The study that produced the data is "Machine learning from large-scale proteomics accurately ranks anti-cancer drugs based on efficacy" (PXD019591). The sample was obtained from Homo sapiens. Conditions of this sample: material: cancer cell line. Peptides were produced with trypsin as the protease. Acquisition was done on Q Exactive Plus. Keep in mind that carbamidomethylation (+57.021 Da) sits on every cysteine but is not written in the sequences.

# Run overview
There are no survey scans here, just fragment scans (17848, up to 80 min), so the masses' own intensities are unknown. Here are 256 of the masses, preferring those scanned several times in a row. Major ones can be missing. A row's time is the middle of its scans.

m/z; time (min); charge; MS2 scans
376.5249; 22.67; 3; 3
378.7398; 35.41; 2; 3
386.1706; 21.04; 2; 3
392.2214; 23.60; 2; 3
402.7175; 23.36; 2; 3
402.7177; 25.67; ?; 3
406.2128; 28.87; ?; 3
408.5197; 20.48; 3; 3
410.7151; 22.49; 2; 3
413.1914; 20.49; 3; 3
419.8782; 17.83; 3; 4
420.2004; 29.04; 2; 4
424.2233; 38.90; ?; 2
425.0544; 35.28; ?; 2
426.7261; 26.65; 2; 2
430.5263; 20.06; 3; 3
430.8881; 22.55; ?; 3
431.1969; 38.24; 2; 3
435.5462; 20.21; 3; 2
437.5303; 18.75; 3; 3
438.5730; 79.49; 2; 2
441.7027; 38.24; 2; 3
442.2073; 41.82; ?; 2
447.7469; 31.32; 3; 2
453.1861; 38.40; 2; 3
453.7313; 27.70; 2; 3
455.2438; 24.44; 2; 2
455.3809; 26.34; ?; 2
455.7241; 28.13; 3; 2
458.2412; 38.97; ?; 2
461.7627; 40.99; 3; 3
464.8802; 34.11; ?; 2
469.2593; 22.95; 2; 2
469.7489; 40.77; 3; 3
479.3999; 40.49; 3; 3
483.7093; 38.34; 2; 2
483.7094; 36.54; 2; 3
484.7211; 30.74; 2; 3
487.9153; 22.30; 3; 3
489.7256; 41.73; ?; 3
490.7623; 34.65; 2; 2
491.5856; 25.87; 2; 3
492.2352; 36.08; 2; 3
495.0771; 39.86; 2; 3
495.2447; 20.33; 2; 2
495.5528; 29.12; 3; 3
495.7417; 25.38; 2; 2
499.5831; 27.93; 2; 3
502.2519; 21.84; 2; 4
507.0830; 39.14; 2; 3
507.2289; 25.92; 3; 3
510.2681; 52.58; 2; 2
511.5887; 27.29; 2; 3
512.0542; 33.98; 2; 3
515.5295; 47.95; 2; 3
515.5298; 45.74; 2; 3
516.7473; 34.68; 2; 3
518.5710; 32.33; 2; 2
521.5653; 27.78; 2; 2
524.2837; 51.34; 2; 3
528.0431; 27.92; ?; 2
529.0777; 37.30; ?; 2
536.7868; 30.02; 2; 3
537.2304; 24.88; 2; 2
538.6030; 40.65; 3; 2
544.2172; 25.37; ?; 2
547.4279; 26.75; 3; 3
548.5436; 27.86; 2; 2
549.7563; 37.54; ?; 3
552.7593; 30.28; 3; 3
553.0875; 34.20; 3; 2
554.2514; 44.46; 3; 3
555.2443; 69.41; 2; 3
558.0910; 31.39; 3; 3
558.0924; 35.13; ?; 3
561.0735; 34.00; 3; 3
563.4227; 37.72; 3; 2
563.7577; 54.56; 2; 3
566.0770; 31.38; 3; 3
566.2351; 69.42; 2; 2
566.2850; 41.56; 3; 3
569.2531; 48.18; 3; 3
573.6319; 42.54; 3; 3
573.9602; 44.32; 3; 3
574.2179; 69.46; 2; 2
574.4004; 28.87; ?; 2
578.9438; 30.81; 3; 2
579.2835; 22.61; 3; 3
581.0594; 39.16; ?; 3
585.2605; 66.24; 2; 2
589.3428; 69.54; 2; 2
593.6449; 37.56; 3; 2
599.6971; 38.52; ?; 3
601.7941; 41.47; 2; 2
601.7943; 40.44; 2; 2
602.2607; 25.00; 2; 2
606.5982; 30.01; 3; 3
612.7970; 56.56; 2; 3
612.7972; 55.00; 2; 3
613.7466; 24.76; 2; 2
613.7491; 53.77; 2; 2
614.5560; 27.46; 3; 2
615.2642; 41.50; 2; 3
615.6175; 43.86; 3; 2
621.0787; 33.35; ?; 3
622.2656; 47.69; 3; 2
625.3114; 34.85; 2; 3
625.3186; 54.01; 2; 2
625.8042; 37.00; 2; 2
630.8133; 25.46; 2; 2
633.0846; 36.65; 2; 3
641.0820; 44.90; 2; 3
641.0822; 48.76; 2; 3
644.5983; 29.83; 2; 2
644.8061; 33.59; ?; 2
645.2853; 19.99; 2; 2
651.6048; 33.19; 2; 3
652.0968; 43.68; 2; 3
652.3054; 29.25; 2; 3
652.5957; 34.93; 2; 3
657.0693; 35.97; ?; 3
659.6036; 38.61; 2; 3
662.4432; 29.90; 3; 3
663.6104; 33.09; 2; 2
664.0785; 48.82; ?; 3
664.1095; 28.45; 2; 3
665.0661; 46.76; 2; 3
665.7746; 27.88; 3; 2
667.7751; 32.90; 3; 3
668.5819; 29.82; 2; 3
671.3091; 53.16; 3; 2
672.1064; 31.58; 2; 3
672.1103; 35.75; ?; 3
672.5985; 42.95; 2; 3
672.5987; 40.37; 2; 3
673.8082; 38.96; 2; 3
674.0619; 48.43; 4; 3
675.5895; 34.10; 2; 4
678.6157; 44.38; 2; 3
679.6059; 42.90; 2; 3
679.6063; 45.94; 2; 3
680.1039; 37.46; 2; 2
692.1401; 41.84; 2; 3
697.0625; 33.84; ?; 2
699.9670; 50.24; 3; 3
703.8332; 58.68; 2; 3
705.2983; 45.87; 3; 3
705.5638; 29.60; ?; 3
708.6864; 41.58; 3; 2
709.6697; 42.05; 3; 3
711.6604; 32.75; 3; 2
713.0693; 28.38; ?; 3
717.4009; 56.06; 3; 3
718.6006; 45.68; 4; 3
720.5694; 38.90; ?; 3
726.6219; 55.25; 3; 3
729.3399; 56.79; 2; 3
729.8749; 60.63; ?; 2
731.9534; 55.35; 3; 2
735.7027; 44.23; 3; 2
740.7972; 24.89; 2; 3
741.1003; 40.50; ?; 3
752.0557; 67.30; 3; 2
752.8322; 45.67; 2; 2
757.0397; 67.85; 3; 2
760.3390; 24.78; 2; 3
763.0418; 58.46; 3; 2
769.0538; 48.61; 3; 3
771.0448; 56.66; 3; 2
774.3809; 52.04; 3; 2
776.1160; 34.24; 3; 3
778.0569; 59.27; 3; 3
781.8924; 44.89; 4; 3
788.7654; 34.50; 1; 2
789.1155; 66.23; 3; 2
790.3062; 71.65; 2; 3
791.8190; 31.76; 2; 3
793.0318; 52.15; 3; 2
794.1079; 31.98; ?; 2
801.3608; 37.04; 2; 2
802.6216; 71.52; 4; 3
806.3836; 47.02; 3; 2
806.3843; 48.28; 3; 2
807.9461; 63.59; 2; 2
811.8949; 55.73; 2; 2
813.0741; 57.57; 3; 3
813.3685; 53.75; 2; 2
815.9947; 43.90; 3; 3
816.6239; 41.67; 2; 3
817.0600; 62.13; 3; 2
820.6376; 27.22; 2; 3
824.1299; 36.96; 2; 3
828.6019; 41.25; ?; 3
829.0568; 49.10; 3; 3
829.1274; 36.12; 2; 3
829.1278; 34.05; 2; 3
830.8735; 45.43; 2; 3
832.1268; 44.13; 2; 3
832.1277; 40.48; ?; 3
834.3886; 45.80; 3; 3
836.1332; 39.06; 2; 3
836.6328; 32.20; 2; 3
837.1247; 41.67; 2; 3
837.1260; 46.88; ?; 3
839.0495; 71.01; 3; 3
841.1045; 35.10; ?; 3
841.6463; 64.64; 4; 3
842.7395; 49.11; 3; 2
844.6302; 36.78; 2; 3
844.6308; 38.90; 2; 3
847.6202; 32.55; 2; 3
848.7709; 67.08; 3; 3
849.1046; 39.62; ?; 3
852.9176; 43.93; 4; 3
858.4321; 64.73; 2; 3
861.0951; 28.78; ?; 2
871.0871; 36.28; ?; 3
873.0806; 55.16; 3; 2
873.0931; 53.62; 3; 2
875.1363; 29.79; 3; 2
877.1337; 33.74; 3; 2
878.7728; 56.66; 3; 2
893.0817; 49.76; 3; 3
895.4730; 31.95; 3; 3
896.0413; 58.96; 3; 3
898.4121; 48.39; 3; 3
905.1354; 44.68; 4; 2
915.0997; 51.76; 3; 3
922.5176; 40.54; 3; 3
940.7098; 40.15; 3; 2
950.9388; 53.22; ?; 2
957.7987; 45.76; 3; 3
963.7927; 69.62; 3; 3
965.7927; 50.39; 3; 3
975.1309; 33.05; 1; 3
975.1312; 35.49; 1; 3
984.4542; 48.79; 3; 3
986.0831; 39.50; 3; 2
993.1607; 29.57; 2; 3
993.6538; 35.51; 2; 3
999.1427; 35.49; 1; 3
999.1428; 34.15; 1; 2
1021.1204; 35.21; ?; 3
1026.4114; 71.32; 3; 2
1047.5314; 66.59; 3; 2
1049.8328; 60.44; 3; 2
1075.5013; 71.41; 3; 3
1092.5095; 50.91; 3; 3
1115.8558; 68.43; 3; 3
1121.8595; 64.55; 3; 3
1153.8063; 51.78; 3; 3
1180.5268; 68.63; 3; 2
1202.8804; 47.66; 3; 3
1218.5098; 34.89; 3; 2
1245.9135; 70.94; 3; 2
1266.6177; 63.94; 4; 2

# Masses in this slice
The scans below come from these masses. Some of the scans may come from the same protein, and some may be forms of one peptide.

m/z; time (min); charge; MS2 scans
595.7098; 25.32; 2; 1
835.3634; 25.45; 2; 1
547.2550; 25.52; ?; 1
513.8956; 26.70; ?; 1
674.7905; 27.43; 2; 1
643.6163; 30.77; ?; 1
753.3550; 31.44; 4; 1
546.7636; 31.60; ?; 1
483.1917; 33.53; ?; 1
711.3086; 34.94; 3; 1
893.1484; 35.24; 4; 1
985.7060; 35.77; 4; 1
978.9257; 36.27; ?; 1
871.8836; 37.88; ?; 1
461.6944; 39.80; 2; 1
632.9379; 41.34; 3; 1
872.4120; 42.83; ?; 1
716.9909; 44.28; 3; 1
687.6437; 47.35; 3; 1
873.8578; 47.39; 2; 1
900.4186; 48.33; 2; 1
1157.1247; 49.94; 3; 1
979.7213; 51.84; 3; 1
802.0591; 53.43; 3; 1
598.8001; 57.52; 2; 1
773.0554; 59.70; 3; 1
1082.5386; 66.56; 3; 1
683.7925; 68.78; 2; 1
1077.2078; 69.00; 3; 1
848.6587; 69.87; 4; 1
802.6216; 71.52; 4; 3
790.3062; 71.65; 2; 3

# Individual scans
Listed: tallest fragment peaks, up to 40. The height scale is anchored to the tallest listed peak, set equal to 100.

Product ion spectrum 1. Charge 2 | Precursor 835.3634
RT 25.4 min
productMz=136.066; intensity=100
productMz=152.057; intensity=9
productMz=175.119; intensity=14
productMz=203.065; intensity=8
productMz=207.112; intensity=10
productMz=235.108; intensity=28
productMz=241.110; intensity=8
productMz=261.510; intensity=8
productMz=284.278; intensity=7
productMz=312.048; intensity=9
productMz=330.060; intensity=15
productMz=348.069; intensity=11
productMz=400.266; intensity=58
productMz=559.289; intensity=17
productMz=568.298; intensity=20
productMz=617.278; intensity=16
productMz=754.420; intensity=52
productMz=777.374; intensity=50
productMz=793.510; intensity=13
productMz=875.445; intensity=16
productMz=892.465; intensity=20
Peaks accounted for: 175.119 (y1); 203.065 (int DS); 207.112 (a2); 235.108 (b2); 400.266 (y3); 568.298 (y11-H3PO4(2+)); 617.278 (y11(2+)); 754.420 (y6)
Top hit: YADSPGASS[Phospho]PEQPKR, medium, 80% or YADSPGAS[Phospho]SPEQPKR, very low, 5%

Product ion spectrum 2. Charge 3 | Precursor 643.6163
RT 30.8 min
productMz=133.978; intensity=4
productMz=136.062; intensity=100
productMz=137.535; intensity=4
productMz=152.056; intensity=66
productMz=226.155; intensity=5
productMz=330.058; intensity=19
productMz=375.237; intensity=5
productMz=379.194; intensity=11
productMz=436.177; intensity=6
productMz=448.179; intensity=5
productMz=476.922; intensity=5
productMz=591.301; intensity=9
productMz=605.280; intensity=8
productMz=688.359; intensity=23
Peaks accounted for: 375.237 (y3); 379.194 (y7-H3PO4(2+)); 436.177 (b8-NH3(2+)); 591.301 (y5); 688.359 (y6)
Top hit: ERESSANNSVS[Phospho]PSESLR, low, 60% or ERESSANNS[Phospho]VSPSESLR, very low, 15% or ERESS[Phospho]ANNSVSPSESLR, very low, 10% or ERES[Phospho]SANNSVSPSESLR, very low, 10%

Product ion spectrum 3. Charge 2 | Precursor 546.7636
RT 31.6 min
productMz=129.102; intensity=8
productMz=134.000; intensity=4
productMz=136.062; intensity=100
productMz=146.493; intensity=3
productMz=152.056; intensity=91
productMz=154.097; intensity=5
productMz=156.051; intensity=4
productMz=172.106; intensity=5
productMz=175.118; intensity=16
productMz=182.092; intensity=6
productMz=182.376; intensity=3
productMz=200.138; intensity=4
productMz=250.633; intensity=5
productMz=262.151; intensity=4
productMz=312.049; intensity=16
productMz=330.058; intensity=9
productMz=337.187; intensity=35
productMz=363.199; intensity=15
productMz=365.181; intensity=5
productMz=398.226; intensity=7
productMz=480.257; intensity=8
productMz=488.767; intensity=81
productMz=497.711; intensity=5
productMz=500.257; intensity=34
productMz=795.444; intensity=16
Peaks accounted for: 172.106 (a2); 175.118 (y1); 182.092 (b2-H2O); 250.633 (y4(2+)); 262.151 (y2); 363.199 (y3); 398.226 (y7-H3PO4(2+)); 500.257 (y4); 795.444 (y7-H3PO4)
Top hit: QAS[Phospho]LLHTSR, high, 99%

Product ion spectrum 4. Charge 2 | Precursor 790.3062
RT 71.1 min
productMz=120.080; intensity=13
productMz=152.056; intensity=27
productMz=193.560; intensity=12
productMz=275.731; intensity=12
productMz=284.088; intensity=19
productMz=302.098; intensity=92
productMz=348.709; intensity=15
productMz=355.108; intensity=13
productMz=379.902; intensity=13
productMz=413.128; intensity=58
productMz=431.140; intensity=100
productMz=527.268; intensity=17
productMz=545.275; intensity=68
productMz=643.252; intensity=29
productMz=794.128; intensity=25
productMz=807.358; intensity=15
Peaks accounted for: 120.080 (imm(F)); 284.088 (b3-H2O); 302.098 (b3); 413.128 (b4-H2O); 431.140 (b4); 545.275 (y5-H3PO4); 643.252 (y5); 807.358 (y7-H3PO4)
Top hit: [Acetyl]-SGDEMIFDPTMS[Phospho]K, low, 60% or [Acetyl]-SGDEMIFDPT[Phospho]MSK, very low, 25%

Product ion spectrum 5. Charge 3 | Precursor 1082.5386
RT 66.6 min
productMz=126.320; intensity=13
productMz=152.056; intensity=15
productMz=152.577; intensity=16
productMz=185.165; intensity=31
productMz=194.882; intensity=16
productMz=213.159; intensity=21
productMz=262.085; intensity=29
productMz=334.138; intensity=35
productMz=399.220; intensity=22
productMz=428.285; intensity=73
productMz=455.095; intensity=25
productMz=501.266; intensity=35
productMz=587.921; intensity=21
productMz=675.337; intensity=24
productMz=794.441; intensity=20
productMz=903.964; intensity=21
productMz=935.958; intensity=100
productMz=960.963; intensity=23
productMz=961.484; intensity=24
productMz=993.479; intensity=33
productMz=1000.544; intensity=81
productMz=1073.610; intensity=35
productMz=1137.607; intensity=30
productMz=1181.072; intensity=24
Peaks accounted for: 185.165 (a2); 213.159 (b2); 262.085 (int TC); 334.138 (int GEF); 399.220 (b4); 428.285 (y4); 903.964 (y16-CH4SO(2+)); 935.958 (y16(2+)); 1000.544 (y9); 1073.610 (y10-CH4SO); 1137.607 (y10)
Top hit: LVGEFLEVTCINPTFICDHPQIM[Oxidation]SPLAK, low, 60%

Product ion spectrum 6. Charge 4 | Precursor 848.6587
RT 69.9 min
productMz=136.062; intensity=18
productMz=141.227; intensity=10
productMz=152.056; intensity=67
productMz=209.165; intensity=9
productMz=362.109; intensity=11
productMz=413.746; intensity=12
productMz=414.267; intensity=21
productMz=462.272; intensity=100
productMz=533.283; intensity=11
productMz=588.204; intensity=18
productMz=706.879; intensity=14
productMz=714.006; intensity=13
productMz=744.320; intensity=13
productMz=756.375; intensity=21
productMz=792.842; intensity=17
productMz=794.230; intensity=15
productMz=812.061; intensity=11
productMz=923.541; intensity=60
Peaks accounted for: 362.109 (int PPS[Phospho]); 413.746 (y8(2+)); 414.267 (y4); 462.272 (y9(2+)); 588.204 (int PPS[Phospho]PE); 706.879 (y14-H3PO4(2+)); 923.541 (y9)
Top hit: IPPMLS[Phospho]PVHVQDSTDLAPPS[Phospho]PEPPMLAPVAK, low, 45% or IPPMLSPVHVQDS[Phospho]TDLAPPS[Phospho]PEPPMLAPVAK, very low, 5%

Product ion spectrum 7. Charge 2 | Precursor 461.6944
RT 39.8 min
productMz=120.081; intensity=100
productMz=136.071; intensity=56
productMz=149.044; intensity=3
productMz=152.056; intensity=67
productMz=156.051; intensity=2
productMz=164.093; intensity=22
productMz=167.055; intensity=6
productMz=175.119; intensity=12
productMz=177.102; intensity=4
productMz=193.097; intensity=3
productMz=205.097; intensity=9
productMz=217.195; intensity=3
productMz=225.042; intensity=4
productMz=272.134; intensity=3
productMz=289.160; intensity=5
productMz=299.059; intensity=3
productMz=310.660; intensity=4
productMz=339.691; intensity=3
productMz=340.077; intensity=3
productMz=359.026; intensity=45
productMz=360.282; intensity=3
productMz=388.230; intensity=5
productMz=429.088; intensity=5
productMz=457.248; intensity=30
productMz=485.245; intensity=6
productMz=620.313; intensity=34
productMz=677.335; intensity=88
Peaks accounted for: 120.081 (imm(F)); 175.119 (y1); 177.102 (a2); 205.097 (b2); 272.134 (y2-NH3); 289.160 (y2); 310.660 (y5-H3PO4(2+)); 388.230 (y3); 457.248 (y4-H3PO4); 620.313 (y5-H3PO4); 677.335 (y6-H3PO4)
Top hit: FGYS[Phospho]VNR, fairly high, 95%

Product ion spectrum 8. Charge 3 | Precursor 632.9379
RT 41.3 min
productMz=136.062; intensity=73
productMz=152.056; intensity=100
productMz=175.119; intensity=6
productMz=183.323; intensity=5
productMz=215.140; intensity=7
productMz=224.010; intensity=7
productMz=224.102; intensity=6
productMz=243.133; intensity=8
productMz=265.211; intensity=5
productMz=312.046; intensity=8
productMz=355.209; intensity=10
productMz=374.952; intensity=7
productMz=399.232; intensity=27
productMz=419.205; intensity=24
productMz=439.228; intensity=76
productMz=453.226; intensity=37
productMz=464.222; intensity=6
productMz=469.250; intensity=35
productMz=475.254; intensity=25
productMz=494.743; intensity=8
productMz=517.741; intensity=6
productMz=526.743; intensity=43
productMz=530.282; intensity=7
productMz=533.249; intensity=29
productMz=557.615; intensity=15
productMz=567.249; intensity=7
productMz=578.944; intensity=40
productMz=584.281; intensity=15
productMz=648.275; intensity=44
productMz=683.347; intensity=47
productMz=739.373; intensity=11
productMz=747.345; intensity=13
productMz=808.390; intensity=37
Peaks accounted for: 175.119 (y1); 215.140 (a2); 243.133 (b2); 355.209 (y3-CH4SO); 399.232 (b3); 419.205 (y3); 453.226 (b9-H3PO4(2+)); 469.250 (y4-CH4SO); 526.743 (b10-H3PO4(2+)); 533.249 (y4); 584.281 (y5-CH4SO); 648.275 (y5); 683.347 (y6-CH4SO); 739.373 (b7); 747.345 (y6); 808.390 (b8-H3PO4)
Top hit: IERPGEGS[Phospho]PM[Oxidation]VDNPM[Oxidation]R, high, 99%

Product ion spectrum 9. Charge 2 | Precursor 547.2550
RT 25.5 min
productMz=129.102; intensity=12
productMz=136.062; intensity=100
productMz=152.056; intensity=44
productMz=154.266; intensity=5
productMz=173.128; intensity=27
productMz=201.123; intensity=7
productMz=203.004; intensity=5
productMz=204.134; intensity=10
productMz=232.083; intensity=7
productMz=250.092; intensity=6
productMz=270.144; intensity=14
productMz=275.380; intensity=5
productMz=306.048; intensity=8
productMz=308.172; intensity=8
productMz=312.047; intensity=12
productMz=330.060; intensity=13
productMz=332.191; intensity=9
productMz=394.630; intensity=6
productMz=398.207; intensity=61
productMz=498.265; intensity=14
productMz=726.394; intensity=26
Peaks accounted for: 129.102 (y1-H2O); 173.128 (a2); 201.123 (b2); 204.134 (y2); 270.144 (b3-H3PO4); 308.172 (int GHL); 332.191 (y3); 398.207 (y8-H3PO4(2+)); 498.265 (prec-H3PO4(2+)); 726.394 (y7)
Top hit: SLS[Phospho]SGHLQGK, fairly high, 85%

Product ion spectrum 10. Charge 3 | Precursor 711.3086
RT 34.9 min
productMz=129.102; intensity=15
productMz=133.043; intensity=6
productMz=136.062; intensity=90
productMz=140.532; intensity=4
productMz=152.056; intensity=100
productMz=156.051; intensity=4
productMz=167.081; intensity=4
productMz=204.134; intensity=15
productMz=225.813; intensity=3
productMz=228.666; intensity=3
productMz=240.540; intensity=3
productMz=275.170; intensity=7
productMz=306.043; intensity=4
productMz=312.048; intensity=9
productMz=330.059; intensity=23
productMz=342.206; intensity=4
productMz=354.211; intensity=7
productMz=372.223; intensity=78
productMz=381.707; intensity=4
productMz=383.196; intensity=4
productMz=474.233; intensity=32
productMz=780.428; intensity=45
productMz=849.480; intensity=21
Peaks accounted for: 129.102 (y1-H2O); 133.043 (imm(C(cam))); 204.134 (y2); 275.170 (y3); 342.206 (y7(2+)); 354.211 (y4-H2O); 372.223 (y4); 474.233 (y9(2+)); 849.480 (y9-H3PO4)
Top hit: KVSSSS[Phospho]PQSGCPS[Phospho]PTIPAGK, low, 45% or KVSSS[Phospho]SPQSGCPS[Phospho]PTIPAGK, very low, 15% or KVS[Phospho]SSSPQSGCPS[Phospho]PTIPAGK, very low, 10% or KVSS[Phospho]SSPQSGCPS[Phospho]PTIPAGK, very low, 10%

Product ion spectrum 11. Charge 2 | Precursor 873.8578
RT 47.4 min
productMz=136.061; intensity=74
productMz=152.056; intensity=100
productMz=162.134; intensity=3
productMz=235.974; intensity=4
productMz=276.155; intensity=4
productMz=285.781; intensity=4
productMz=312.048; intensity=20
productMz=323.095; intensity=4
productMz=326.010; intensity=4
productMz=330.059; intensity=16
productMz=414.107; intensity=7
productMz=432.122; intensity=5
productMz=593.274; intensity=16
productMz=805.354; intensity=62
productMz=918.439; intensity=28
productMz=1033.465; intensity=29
Peaks accounted for: 276.155 (y2); 593.274 (y5); 805.354 (y7); 918.439 (y8); 1033.465 (y9)
Top hit: VSSS[Phospho]CLDLPDSTEEK, very low, 35% or VS[Phospho]SSCLDLPDSTEEK, very low, 25% or VSS[Phospho]SCLDLPDSTEEK, very low, 25%

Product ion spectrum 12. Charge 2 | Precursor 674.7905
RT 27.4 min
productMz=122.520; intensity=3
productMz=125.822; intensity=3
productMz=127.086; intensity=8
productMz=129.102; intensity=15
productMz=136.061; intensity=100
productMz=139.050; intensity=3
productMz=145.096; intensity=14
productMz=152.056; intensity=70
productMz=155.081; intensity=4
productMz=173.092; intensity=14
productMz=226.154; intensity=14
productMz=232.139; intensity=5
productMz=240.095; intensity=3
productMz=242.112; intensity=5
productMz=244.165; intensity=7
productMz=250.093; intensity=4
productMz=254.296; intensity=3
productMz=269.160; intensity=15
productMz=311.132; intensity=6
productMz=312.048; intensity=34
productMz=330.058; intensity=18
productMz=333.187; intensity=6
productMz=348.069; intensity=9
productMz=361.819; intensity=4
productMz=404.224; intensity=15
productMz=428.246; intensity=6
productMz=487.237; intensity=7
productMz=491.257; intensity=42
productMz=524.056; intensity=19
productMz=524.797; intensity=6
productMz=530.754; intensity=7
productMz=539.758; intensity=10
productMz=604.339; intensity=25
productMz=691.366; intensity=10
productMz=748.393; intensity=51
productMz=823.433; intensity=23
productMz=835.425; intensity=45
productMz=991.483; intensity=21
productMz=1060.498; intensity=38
Peaks accounted for: 145.096 (a2); 155.081 (b2-H2O); 173.092 (b2); 232.139 (y2); 242.112 (b3-H2O); 333.187 (y3); 404.224 (y4); 491.257 (y5); 539.758 (y12-H3PO4(2+)); 604.339 (y6); 691.366 (y7); 748.393 (y8); 835.425 (y9); 991.483 (y11-H3PO4)
Top hit: ATSS[Phospho]SSGSLSATGR, low, 55% or ATSSS[Phospho]SGSLSATGR, very low, 30% or ATS[Phospho]SSSGSLSATGR, very low, 10%

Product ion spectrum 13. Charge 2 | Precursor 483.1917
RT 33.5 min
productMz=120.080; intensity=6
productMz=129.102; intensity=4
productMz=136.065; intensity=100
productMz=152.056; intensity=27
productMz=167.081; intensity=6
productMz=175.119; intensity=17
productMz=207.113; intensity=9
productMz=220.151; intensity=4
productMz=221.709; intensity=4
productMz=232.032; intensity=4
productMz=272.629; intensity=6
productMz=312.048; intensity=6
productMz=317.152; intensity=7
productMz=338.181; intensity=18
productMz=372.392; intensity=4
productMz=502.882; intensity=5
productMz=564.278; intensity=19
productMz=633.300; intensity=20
Peaks accounted for: 175.119 (y1); 207.113 (a2); 317.152 (y5-H3PO4(2+)); 338.181 (y2); 564.278 (y4); 633.300 (y5-H3PO4)
Top hit: AYS[Phospho]PEYR, high, 98%

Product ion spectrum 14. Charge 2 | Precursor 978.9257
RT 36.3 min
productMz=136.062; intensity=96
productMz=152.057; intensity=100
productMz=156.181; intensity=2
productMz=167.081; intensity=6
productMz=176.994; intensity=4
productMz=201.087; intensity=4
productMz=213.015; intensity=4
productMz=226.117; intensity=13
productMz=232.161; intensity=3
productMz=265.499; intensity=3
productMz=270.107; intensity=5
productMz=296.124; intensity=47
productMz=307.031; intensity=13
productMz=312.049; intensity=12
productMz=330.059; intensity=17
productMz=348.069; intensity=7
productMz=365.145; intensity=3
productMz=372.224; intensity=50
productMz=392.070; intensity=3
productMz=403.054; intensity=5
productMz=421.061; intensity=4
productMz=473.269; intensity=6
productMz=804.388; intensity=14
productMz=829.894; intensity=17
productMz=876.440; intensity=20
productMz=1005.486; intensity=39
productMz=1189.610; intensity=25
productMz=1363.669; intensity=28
Peaks accounted for: 201.087 (b2); 270.107 (b3-H3PO4); 372.224 (y3); 473.269 (y4); 829.894 (y16-H3PO4(2+)); 876.440 (y8); 1005.486 (y9); 1189.610 (y11); 1363.669 (y13)
Top hit: AES[Phospho]PESSAIESTQSTPQK, fairly high, 90%

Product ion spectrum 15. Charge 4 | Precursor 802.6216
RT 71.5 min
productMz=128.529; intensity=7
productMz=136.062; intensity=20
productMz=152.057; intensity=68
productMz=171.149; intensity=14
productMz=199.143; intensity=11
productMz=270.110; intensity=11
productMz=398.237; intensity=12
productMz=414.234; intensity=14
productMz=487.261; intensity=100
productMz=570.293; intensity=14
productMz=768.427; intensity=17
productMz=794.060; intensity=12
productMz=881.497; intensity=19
Peaks accounted for: 171.149 (a2); 199.143 (b2); 270.110 (int PGD); 398.237 (int GVQL); 487.261 (y5); 570.293 (y6-H3PO4); 768.427 (b8); 881.497 (b9)
Top hit: VVLGDGVQLPPGDYSTT[Phospho]PGGTLFSTT[Phospho]PGGTR, very low, 25% or VVLGDGVQLPPGDYS[Phospho]TTPGGTLFSTT[Phospho]PGGTR, very low, 10% or VVLGDGVQLPPGDYSTTPGGT[Phospho]LFSTT[Phospho]PGGTR, very low, 5% or VVLGDGVQLPPGDYST[Phospho]TPGGTLFSTT[Phospho]PGGTR, very low, 5%

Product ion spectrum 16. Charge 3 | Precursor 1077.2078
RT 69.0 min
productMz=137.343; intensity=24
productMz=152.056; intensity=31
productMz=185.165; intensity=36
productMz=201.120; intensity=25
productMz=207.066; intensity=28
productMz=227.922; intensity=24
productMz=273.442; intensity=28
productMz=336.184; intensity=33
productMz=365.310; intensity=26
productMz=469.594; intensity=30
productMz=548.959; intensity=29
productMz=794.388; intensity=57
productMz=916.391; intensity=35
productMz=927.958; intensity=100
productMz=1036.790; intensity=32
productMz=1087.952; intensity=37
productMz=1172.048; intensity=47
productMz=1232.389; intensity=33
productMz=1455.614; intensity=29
Peaks accounted for: 185.165 (a2); 201.120 (y2-NH3); 927.958 (y16(2+)); 1172.048 (b20(2+))
Top hit: LVGEFLEVTCINPTFICDHPQIMSPLAK, low, 60%

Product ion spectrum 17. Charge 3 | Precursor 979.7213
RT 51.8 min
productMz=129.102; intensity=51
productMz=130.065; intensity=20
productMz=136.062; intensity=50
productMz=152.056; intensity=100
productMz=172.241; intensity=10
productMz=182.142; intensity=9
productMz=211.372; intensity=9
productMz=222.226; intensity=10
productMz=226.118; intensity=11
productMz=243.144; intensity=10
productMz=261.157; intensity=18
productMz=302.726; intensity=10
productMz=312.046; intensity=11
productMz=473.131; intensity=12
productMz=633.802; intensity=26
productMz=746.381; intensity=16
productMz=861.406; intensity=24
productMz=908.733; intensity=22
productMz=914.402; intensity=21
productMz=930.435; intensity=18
Peaks accounted for: 129.102 (y1-H2O); 226.118 (b2-NH3); 243.144 (b2); 261.157 (y2); 633.802 (y10(2+)); 746.381 (y6); 861.406 (y7)
Top hit: KNT[Phospho]FTAWS[Phospho]DEESDYEIDDRDVNK, very low, 10% or KNTFTAWS[Phospho]DEES[Phospho]DYEIDDRDVNK, very low, 10% or KNT[Phospho]FTAWSDEES[Phospho]DYEIDDRDVNK, very low, 10% or KNTFT[Phospho]AWS[Phospho]DEESDYEIDDRDVNK, very low, 10%

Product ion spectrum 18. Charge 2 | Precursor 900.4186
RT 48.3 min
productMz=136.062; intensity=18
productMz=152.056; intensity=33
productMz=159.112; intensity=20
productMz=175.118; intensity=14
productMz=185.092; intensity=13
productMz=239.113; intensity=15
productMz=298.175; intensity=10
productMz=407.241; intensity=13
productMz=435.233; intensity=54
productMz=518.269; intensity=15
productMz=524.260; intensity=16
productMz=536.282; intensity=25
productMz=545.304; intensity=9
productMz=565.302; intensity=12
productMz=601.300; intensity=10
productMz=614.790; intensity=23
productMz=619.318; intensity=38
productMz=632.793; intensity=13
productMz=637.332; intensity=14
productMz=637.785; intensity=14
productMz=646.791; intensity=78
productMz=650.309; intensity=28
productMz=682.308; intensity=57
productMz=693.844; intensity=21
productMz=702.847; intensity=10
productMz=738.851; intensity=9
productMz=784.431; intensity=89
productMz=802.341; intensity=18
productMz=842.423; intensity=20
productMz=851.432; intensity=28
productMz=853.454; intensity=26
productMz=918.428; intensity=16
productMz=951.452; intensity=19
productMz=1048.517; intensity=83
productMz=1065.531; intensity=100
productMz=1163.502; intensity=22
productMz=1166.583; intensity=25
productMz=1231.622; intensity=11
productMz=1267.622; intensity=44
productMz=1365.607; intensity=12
Peaks accounted for: 175.118 (y1); 185.092 (b2); 239.113 (int HT); 298.175 (b3); 407.241 (a4); 435.233 (b4); 518.269 (b5-H2O); 536.282 (b5); 545.304 (y4); 619.318 (b6-H2O); 637.332 (b6); 702.847 (y13-H3PO4(2+)); 784.431 (y7); 851.432 (prec-H3PO4(2+)); 853.454 (y8-H3PO4); 918.428 (b9-H3PO4); 1065.531 (y10-H3PO4); 1163.502 (y10); 1166.583 (y11-H3PO4); 1267.622 (y12-H3PO4); 1365.607 (y12)
Top hit: [Acetyl]-AALHTTPDS[Phospho]PAAQLER, high, 99%

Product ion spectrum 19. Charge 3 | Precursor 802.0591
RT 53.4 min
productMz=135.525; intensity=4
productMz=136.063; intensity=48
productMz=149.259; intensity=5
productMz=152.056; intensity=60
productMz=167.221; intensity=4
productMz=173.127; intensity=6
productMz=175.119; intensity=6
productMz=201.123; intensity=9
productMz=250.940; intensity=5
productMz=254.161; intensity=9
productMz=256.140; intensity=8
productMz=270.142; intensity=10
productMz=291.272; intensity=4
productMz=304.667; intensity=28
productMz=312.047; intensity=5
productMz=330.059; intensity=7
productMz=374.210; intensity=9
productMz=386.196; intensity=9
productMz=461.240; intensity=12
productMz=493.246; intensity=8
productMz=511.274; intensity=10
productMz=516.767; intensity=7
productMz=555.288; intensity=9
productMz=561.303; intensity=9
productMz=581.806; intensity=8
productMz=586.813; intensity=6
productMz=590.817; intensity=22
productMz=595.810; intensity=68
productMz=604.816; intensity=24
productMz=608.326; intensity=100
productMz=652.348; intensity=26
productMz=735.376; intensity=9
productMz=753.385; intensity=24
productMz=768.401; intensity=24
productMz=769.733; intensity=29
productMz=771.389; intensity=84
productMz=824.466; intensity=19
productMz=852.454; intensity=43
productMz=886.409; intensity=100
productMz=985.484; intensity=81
Peaks accounted for: 173.127 (int TV-CO); 175.119 (y1); 201.123 (int TV); 254.161 (b2); 256.140 (y4(2+)); 304.667 (y5(2+)); 374.210 (y3); 386.196 (y6(2+)); 461.240 (b9-H3PO4(2+)); 493.246 (y8(2+)); 511.274 (y4); 561.303 (b11-H3PO4(2+)); 604.816 (b12-H3PO4(2+)); 608.326 (y5); 652.348 (b6); 735.376 (b7-H2O); 753.385 (b7); 768.401 (b15-H3PO4(2+)); 771.389 (y6); 824.466 (a8); 852.454 (b8); 886.409 (y7); 985.484 (y8)
Top hit: PRPTEATVS[Phospho]LSSLVDYPHQAR, fairly high, 85% or PRPTEATVSLS[Phospho]SLVDYPHQAR, very low, 10%

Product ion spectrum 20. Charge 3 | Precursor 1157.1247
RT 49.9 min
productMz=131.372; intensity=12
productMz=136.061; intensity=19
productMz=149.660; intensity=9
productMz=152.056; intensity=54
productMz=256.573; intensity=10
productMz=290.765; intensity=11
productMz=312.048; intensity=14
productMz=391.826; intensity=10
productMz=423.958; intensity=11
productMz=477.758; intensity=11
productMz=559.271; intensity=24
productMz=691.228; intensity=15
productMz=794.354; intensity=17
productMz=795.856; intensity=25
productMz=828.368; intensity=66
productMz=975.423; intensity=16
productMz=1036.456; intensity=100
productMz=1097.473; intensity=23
Peaks accounted for: 559.271 (y5); 691.228 (b8); 795.856 (y16(2+)); 828.368 (y8); 1036.456 (y21(2+)); 1097.473 (y11)
Top hit: GGGGDM[Oxidation]AEPS[Phospho]EAGDAPPDDGPPGELGPDGPDGPEEK, low, 60%

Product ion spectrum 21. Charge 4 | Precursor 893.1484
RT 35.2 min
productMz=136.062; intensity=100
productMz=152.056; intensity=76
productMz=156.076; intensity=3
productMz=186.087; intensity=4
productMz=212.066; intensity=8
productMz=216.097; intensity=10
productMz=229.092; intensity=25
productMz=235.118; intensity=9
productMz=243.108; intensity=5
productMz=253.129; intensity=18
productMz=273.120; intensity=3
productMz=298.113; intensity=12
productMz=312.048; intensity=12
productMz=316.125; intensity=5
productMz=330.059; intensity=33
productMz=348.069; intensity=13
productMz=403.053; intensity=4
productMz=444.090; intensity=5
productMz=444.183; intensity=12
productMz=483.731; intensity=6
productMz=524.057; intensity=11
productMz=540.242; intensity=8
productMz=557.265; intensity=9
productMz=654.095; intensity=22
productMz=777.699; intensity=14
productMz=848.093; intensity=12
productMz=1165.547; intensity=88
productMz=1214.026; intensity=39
Peaks accounted for: 156.076 (y1); 212.066 (b2-NH3); 216.097 (int ASG); 229.092 (b2); 235.118 (y2-H2O); 253.129 (y2); 273.120 (int SGQ); 298.113 (b3-H2O); 316.125 (b3); 444.183 (b4); 483.731 (y10-H3PO4(2+)); 540.242 (b5-NH3); 557.265 (b5); 1165.547 (y24-H3PO4(2+))
Top hit: NNSQIASGQNQPQAAAGSHQLSMGQPHNAAGPS[Phospho]PH, low, 60%

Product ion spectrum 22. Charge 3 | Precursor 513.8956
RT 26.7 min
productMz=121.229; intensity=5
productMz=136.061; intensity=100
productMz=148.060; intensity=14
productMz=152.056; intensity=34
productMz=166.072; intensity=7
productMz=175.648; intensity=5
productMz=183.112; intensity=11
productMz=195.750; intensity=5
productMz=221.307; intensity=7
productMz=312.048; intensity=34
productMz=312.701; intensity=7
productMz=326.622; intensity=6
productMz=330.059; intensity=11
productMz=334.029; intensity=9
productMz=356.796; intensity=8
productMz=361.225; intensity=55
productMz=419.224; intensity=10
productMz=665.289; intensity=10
Peaks accounted for: 312.701 (y5(2+)); 361.225 (y6(2+))
Top hit: APQT[Phospho]SSS[Phospho]PPPVRR, very low, 15% or APQTS[Phospho]SS[Phospho]PPPVRR, very low, 15% or APQTSS[Phospho]S[Phospho]PPPVRR, very low, 10% or APQT[Phospho]S[Phospho]SSPPPVRR, very low, 5%

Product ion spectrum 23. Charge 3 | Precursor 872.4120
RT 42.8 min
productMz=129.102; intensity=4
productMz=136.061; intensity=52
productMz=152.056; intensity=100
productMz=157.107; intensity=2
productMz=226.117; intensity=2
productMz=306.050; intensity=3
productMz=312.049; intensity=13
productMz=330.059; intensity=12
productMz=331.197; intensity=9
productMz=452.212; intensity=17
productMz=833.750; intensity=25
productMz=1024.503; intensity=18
Peaks accounted for: 129.102 (y1-H2O); 331.197 (y3); 1024.503 (b9)
Top hit: RPEPSTLENITDDKYATVSS[Phospho]PSK, very low, 25% or RPEPSTLENITDDKY[Phospho]ATVSSPSK, very low, 15% or RPEPSTLENITDDKYATVS[Phospho]SPSK, very low, 10% or RPEPSTLENIT[Phospho]DDKYATVSSPSK, very low, 5%

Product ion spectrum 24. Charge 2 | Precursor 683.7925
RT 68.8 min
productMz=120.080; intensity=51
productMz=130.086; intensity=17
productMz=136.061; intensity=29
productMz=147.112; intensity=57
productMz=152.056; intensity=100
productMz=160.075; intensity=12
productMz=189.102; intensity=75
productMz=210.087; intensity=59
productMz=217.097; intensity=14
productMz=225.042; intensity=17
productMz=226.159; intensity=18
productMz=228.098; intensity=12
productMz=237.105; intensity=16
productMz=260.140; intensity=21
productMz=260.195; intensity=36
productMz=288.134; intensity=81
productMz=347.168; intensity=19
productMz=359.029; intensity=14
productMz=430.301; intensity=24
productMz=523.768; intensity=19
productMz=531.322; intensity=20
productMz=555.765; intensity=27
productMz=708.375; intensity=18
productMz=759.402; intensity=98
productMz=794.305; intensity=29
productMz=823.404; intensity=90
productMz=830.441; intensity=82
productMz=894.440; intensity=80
Peaks accounted for: 120.080 (imm(F)); 130.086 (y1-NH3); 147.112 (y1); 228.098 (b3-H3PO4); 260.195 (y2); 430.301 (y4); 555.765 (y10-H3PO4(2+)); 708.375 (y6); 759.402 (y7-CH4SO); 823.404 (y7); 830.441 (y8-CH4SO); 894.440 (y8)
Top hit: ASS[Phospho]FADM[Oxidation]MGILK, low, 40% or AS[Phospho]SFADMM[Oxidation]GILK, very low, 30% or AS[Phospho]SFADM[Oxidation]MGILK, very low, 25%

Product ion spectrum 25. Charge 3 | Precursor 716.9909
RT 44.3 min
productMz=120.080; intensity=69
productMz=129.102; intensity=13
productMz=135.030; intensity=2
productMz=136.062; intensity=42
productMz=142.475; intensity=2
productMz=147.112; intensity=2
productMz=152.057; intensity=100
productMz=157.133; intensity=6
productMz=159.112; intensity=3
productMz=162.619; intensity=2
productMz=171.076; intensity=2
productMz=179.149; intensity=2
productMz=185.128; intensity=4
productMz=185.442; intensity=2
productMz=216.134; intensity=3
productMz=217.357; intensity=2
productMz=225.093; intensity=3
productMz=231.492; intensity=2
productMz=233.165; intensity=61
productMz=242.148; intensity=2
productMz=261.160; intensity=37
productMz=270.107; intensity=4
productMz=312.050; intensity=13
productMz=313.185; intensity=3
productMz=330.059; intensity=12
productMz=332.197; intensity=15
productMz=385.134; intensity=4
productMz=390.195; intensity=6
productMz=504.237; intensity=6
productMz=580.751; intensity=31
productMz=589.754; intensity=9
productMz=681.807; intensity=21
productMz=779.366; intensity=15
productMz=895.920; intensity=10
Peaks accounted for: 120.080 (imm(F)); 129.102 (y1-H2O); 147.112 (y1); 157.133 (int LA-CO); 185.128 (int LA); 216.134 (int SK); 233.165 (a2); 242.148 (int LQ); 261.160 (b2); 313.185 (int ALQ); 332.197 (b3); 390.195 (y3); 504.237 (y4); 779.366 (y6); 895.920 (y16-H3PO4(2+))
Top hit: FLALQSKNS[Phospho]DADFQNNEK, low, 55% or FLALQS[Phospho]KNSDADFQNNEK, very low, 35%

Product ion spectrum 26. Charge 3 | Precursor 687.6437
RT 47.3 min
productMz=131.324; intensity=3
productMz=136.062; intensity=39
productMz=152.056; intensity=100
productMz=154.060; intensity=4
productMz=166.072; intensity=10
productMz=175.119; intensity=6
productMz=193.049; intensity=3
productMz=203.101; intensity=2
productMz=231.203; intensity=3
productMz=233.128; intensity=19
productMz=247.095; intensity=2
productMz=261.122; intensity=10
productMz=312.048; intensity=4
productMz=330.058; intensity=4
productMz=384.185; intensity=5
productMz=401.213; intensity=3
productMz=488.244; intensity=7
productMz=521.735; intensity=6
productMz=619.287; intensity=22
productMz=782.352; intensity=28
Peaks accounted for: 175.119 (y1); 203.101 (b2); 384.185 (y3-NH3); 401.213 (y3); 488.244 (y4); 521.735 (y8(2+)); 619.287 (y5); 782.352 (y6)
Top hit: TTAAHSLVGT[Phospho]PYYMSPER, medium, 65% or TTAAHS[Phospho]LVGTPYYMSPER, very low, 25%

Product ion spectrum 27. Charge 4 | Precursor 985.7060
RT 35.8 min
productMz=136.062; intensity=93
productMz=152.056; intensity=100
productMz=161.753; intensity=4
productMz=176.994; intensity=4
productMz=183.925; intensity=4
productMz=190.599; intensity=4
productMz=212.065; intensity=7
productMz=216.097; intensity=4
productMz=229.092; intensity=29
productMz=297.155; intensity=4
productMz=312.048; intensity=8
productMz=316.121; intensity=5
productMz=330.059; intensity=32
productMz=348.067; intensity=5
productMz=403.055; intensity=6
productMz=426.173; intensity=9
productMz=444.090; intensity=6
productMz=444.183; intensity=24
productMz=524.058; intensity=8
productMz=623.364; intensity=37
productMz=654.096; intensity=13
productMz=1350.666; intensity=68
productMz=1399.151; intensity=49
Peaks accounted for: 212.065 (b2-NH3); 216.097 (int ASG); 229.092 (b2); 297.155 (int PQA); 316.121 (b3); 426.173 (b4-H2O); 444.183 (b4); 623.364 (y5); 1350.666 (y27-H3PO4(2+))
Top hit: NNSQIASGQNQPQAAAGSHQLSMGQPHNAAGPS[Phospho]PHTLR, low, 45% or NNSQIASGQNQPQAAAGSHQLS[Phospho]MGQPHNAAGPSPHTLR, very low, 5% or NNSQIASGQNQPQAAAGS[Phospho]HQLSMGQPHNAAGPSPHTLR, very low, 5%

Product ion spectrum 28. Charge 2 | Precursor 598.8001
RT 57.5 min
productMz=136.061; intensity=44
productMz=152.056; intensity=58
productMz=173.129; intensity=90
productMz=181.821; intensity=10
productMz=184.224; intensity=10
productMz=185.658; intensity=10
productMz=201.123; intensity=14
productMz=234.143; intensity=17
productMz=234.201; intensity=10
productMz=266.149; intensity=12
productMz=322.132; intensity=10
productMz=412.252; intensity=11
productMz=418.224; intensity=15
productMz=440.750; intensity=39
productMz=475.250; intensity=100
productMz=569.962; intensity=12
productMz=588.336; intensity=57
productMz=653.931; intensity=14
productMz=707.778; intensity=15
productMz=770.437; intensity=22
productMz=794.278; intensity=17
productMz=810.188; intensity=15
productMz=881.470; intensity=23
Peaks accounted for: 173.129 (a2); 201.123 (b2); 234.143 (y2); 418.224 (y4); 475.250 (y5); 588.336 (y6); 770.437 (y8-H3PO4)
Top hit: SLQS[Phospho]LLGPSSK, high, 99%

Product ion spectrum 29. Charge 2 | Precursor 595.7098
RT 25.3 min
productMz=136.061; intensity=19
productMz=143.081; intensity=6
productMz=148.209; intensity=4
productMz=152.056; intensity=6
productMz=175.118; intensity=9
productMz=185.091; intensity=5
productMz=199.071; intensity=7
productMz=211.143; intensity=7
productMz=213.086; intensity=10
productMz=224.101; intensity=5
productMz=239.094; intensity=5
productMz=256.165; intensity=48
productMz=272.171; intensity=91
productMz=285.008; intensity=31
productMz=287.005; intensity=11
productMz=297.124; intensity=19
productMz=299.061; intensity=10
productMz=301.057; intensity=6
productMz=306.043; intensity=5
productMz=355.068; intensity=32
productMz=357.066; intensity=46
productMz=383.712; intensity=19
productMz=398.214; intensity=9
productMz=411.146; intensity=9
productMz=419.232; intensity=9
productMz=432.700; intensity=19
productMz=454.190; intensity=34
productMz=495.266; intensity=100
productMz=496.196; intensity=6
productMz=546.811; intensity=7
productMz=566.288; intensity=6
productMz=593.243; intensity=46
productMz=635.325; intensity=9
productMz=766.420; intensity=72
Peaks accounted for: 175.118 (y1); 213.086 (b2-H3PO4); 272.171 (y2); 297.124 (y5(2+)); 398.214 (y4-H3PO4); 495.266 (y5-H3PO4); 496.196 (y4); 593.243 (y5)
Top hit: ET[Phospho]ESAPGS[Phospho]PR, low, 55% or ETES[Phospho]APGS[Phospho]PR, low, 45%

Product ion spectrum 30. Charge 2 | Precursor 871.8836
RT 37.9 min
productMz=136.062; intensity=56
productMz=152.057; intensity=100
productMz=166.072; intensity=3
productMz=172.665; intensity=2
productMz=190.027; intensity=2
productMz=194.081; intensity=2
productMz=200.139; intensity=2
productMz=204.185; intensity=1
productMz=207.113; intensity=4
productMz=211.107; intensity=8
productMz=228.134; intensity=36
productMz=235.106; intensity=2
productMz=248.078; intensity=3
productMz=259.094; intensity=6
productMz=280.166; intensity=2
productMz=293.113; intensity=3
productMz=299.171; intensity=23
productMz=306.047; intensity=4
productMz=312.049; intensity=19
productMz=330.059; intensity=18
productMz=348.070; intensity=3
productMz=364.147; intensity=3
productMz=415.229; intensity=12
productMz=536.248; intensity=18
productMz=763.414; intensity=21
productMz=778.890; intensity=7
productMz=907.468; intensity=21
Peaks accounted for: 200.139 (a2); 211.107 (b2-NH3); 228.134 (b2); 299.171 (b3); 364.147 (int AYE); 415.229 (y4)
Top hit: VQAYEEPSVASS[Phospho]PNGK, low, 40% or VQAYEEPSVAS[Phospho]SPNGK, very low, 10%

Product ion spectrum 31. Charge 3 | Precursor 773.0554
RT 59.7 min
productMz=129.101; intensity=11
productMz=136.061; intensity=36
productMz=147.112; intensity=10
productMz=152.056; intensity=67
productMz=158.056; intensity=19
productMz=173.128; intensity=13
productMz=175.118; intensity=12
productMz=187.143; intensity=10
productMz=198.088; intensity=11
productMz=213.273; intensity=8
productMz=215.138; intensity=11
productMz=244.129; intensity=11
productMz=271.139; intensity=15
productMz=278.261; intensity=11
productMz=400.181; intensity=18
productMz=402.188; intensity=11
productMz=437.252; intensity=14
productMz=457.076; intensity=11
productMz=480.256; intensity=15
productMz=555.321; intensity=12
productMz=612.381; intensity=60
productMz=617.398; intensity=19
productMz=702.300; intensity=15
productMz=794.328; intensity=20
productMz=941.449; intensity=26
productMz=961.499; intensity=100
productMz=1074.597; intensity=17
Peaks accounted for: none made
Top hit: not identified

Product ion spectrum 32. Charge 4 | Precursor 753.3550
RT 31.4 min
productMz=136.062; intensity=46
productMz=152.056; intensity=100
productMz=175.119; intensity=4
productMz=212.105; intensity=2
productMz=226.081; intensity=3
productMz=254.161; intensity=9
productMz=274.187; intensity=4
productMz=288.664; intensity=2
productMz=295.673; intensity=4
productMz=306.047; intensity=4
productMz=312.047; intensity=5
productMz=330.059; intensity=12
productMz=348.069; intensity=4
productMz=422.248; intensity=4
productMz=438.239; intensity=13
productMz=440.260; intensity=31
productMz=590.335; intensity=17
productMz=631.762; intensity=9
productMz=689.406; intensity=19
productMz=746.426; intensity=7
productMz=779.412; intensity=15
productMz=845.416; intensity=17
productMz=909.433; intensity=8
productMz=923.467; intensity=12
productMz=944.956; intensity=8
Peaks accounted for: 175.119 (y1); 254.161 (b2); 274.187 (y2); 295.673 (b6(2+)); 422.248 (b4); 438.239 (b9(2+)); 440.260 (y4-H3PO4); 590.335 (b6); 689.406 (b7); 746.426 (b8); 779.412 (y7-H3PO4); 845.416 (b16(2+)); 909.433 (b17(2+)); 923.467 (y9-H3PO4); 944.956 (b18(2+))
Top hit: PRPAPAVGEAEDKENQQATSGPNQPS[Phospho]VR, high, 99%

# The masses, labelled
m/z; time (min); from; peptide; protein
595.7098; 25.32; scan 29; ET[Phospho]ESAPGS[Phospho]PR (site uncertain); LARP1
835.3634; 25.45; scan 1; YADSPGASS[Phospho]PEQPKR (site uncertain); ELF1
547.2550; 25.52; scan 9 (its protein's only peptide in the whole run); SLS[Phospho]SGHLQGK; CEP41 (rests on one peptide)
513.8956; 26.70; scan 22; APQT[Phospho]SSS[Phospho]PPPVRR (only a guess); SRRM1, if the peptide is right
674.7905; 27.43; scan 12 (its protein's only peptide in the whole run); ATSS[Phospho]SSGSLSATGR (site uncertain); LMNB2 (rests on one peptide)
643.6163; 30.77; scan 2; ERESSANNSVS[Phospho]PSESLR (site uncertain); TLE3
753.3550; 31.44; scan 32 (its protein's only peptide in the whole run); PRPAPAVGEAEDKENQQATSGPNQPS[Phospho]VR; YBX3 (rests on one peptide)
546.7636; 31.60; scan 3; QAS[Phospho]LLHTSR; MAST2
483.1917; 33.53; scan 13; AYS[Phospho]PEYR; TJP2
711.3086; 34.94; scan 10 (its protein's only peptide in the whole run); KVSSSS[Phospho]PQSGCPS[Phospho]PTIPAGK (only a guess); ASXL2, if the peptide is right (rests on one peptide)
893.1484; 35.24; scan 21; NNSQIASGQNQPQAAAGSHQLSMGQPHNAAGPS[Phospho]PH (uncertain); ARHGAP17, if the peptide is right
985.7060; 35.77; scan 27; NNSQIASGQNQPQAAAGSHQLSMGQPHNAAGPS[Phospho]PHTLR (only a guess); ARHGAP17, if the peptide is right
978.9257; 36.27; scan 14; AES[Phospho]PESSAIESTQSTPQK; PDS5B
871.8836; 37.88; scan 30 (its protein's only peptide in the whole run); VQAYEEPSVASS[Phospho]PNGK (only a guess); POP1, if the peptide is right (rests on one peptide)
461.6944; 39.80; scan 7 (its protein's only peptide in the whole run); FGYS[Phospho]VNR; NOP16 (rests on one peptide)
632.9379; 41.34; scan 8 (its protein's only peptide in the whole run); IERPGEGS[Phospho]PM[Oxidation]VDNPM[Oxidation]R; UHRF1 (rests on one peptide)
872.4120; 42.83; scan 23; RPEPSTLENITDDKYATVSS[Phospho]PSK (only a guess); OTUD4, if the peptide is right
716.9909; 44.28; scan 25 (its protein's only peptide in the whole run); FLALQSKNS[Phospho]DADFQNNEK (site uncertain); NSMCE2 (rests on one peptide)
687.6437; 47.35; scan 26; TTAAHSLVGT[Phospho]PYYMSPER (site uncertain); NEK6 (or a close relative)
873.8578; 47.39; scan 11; VSSS[Phospho]CLDLPDSTEEK (site uncertain); RPRD2
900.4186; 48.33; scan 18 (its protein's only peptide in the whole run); [Acetyl]-AALHTTPDS[Phospho]PAAQLER; ZNF316 (rests on one peptide)
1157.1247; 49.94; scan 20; GGGGDM[Oxidation]AEPS[Phospho]EAGDAPPDDGPPGELGPDGPDGPEEK (uncertain); SNRNP70, if the peptide is right
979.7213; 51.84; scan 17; KNT[Phospho]FTAWS[Phospho]DEESDYEIDDRDVNK (only a guess); LARP1, if the peptide is right
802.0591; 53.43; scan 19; PRPTEATVS[Phospho]LSSLVDYPHQAR (site uncertain); ARHGAP45
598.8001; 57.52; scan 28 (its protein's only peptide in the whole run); SLQS[Phospho]LLGPSSK; CORO7 (rests on one peptide)
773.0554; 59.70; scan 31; no label; -
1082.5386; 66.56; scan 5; LVGEFLEVTCINPTFICDHPQIM[Oxidation]SPLAK (uncertain); KARS1, if the peptide is right
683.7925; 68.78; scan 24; ASS[Phospho]FADM[Oxidation]MGILK (site uncertain); MTFR1L
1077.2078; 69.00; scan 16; LVGEFLEVTCINPTFICDHPQIMSPLAK (uncertain); KARS1, if the peptide is right
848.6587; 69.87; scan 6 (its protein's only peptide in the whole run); IPPMLS[Phospho]PVHVQDSTDLAPPS[Phospho]PEPPMLAPVAK (only a guess); TAF3, if the peptide is right (rests on one peptide)
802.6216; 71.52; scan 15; VVLGDGVQLPPGDYSTT[Phospho]PGGTLFSTT[Phospho]PGGTR (only a guess); EIF4EBP1, if the peptide is right
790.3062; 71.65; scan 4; [Acetyl]-SGDEMIFDPTMS[Phospho]K (site uncertain); EIF2S2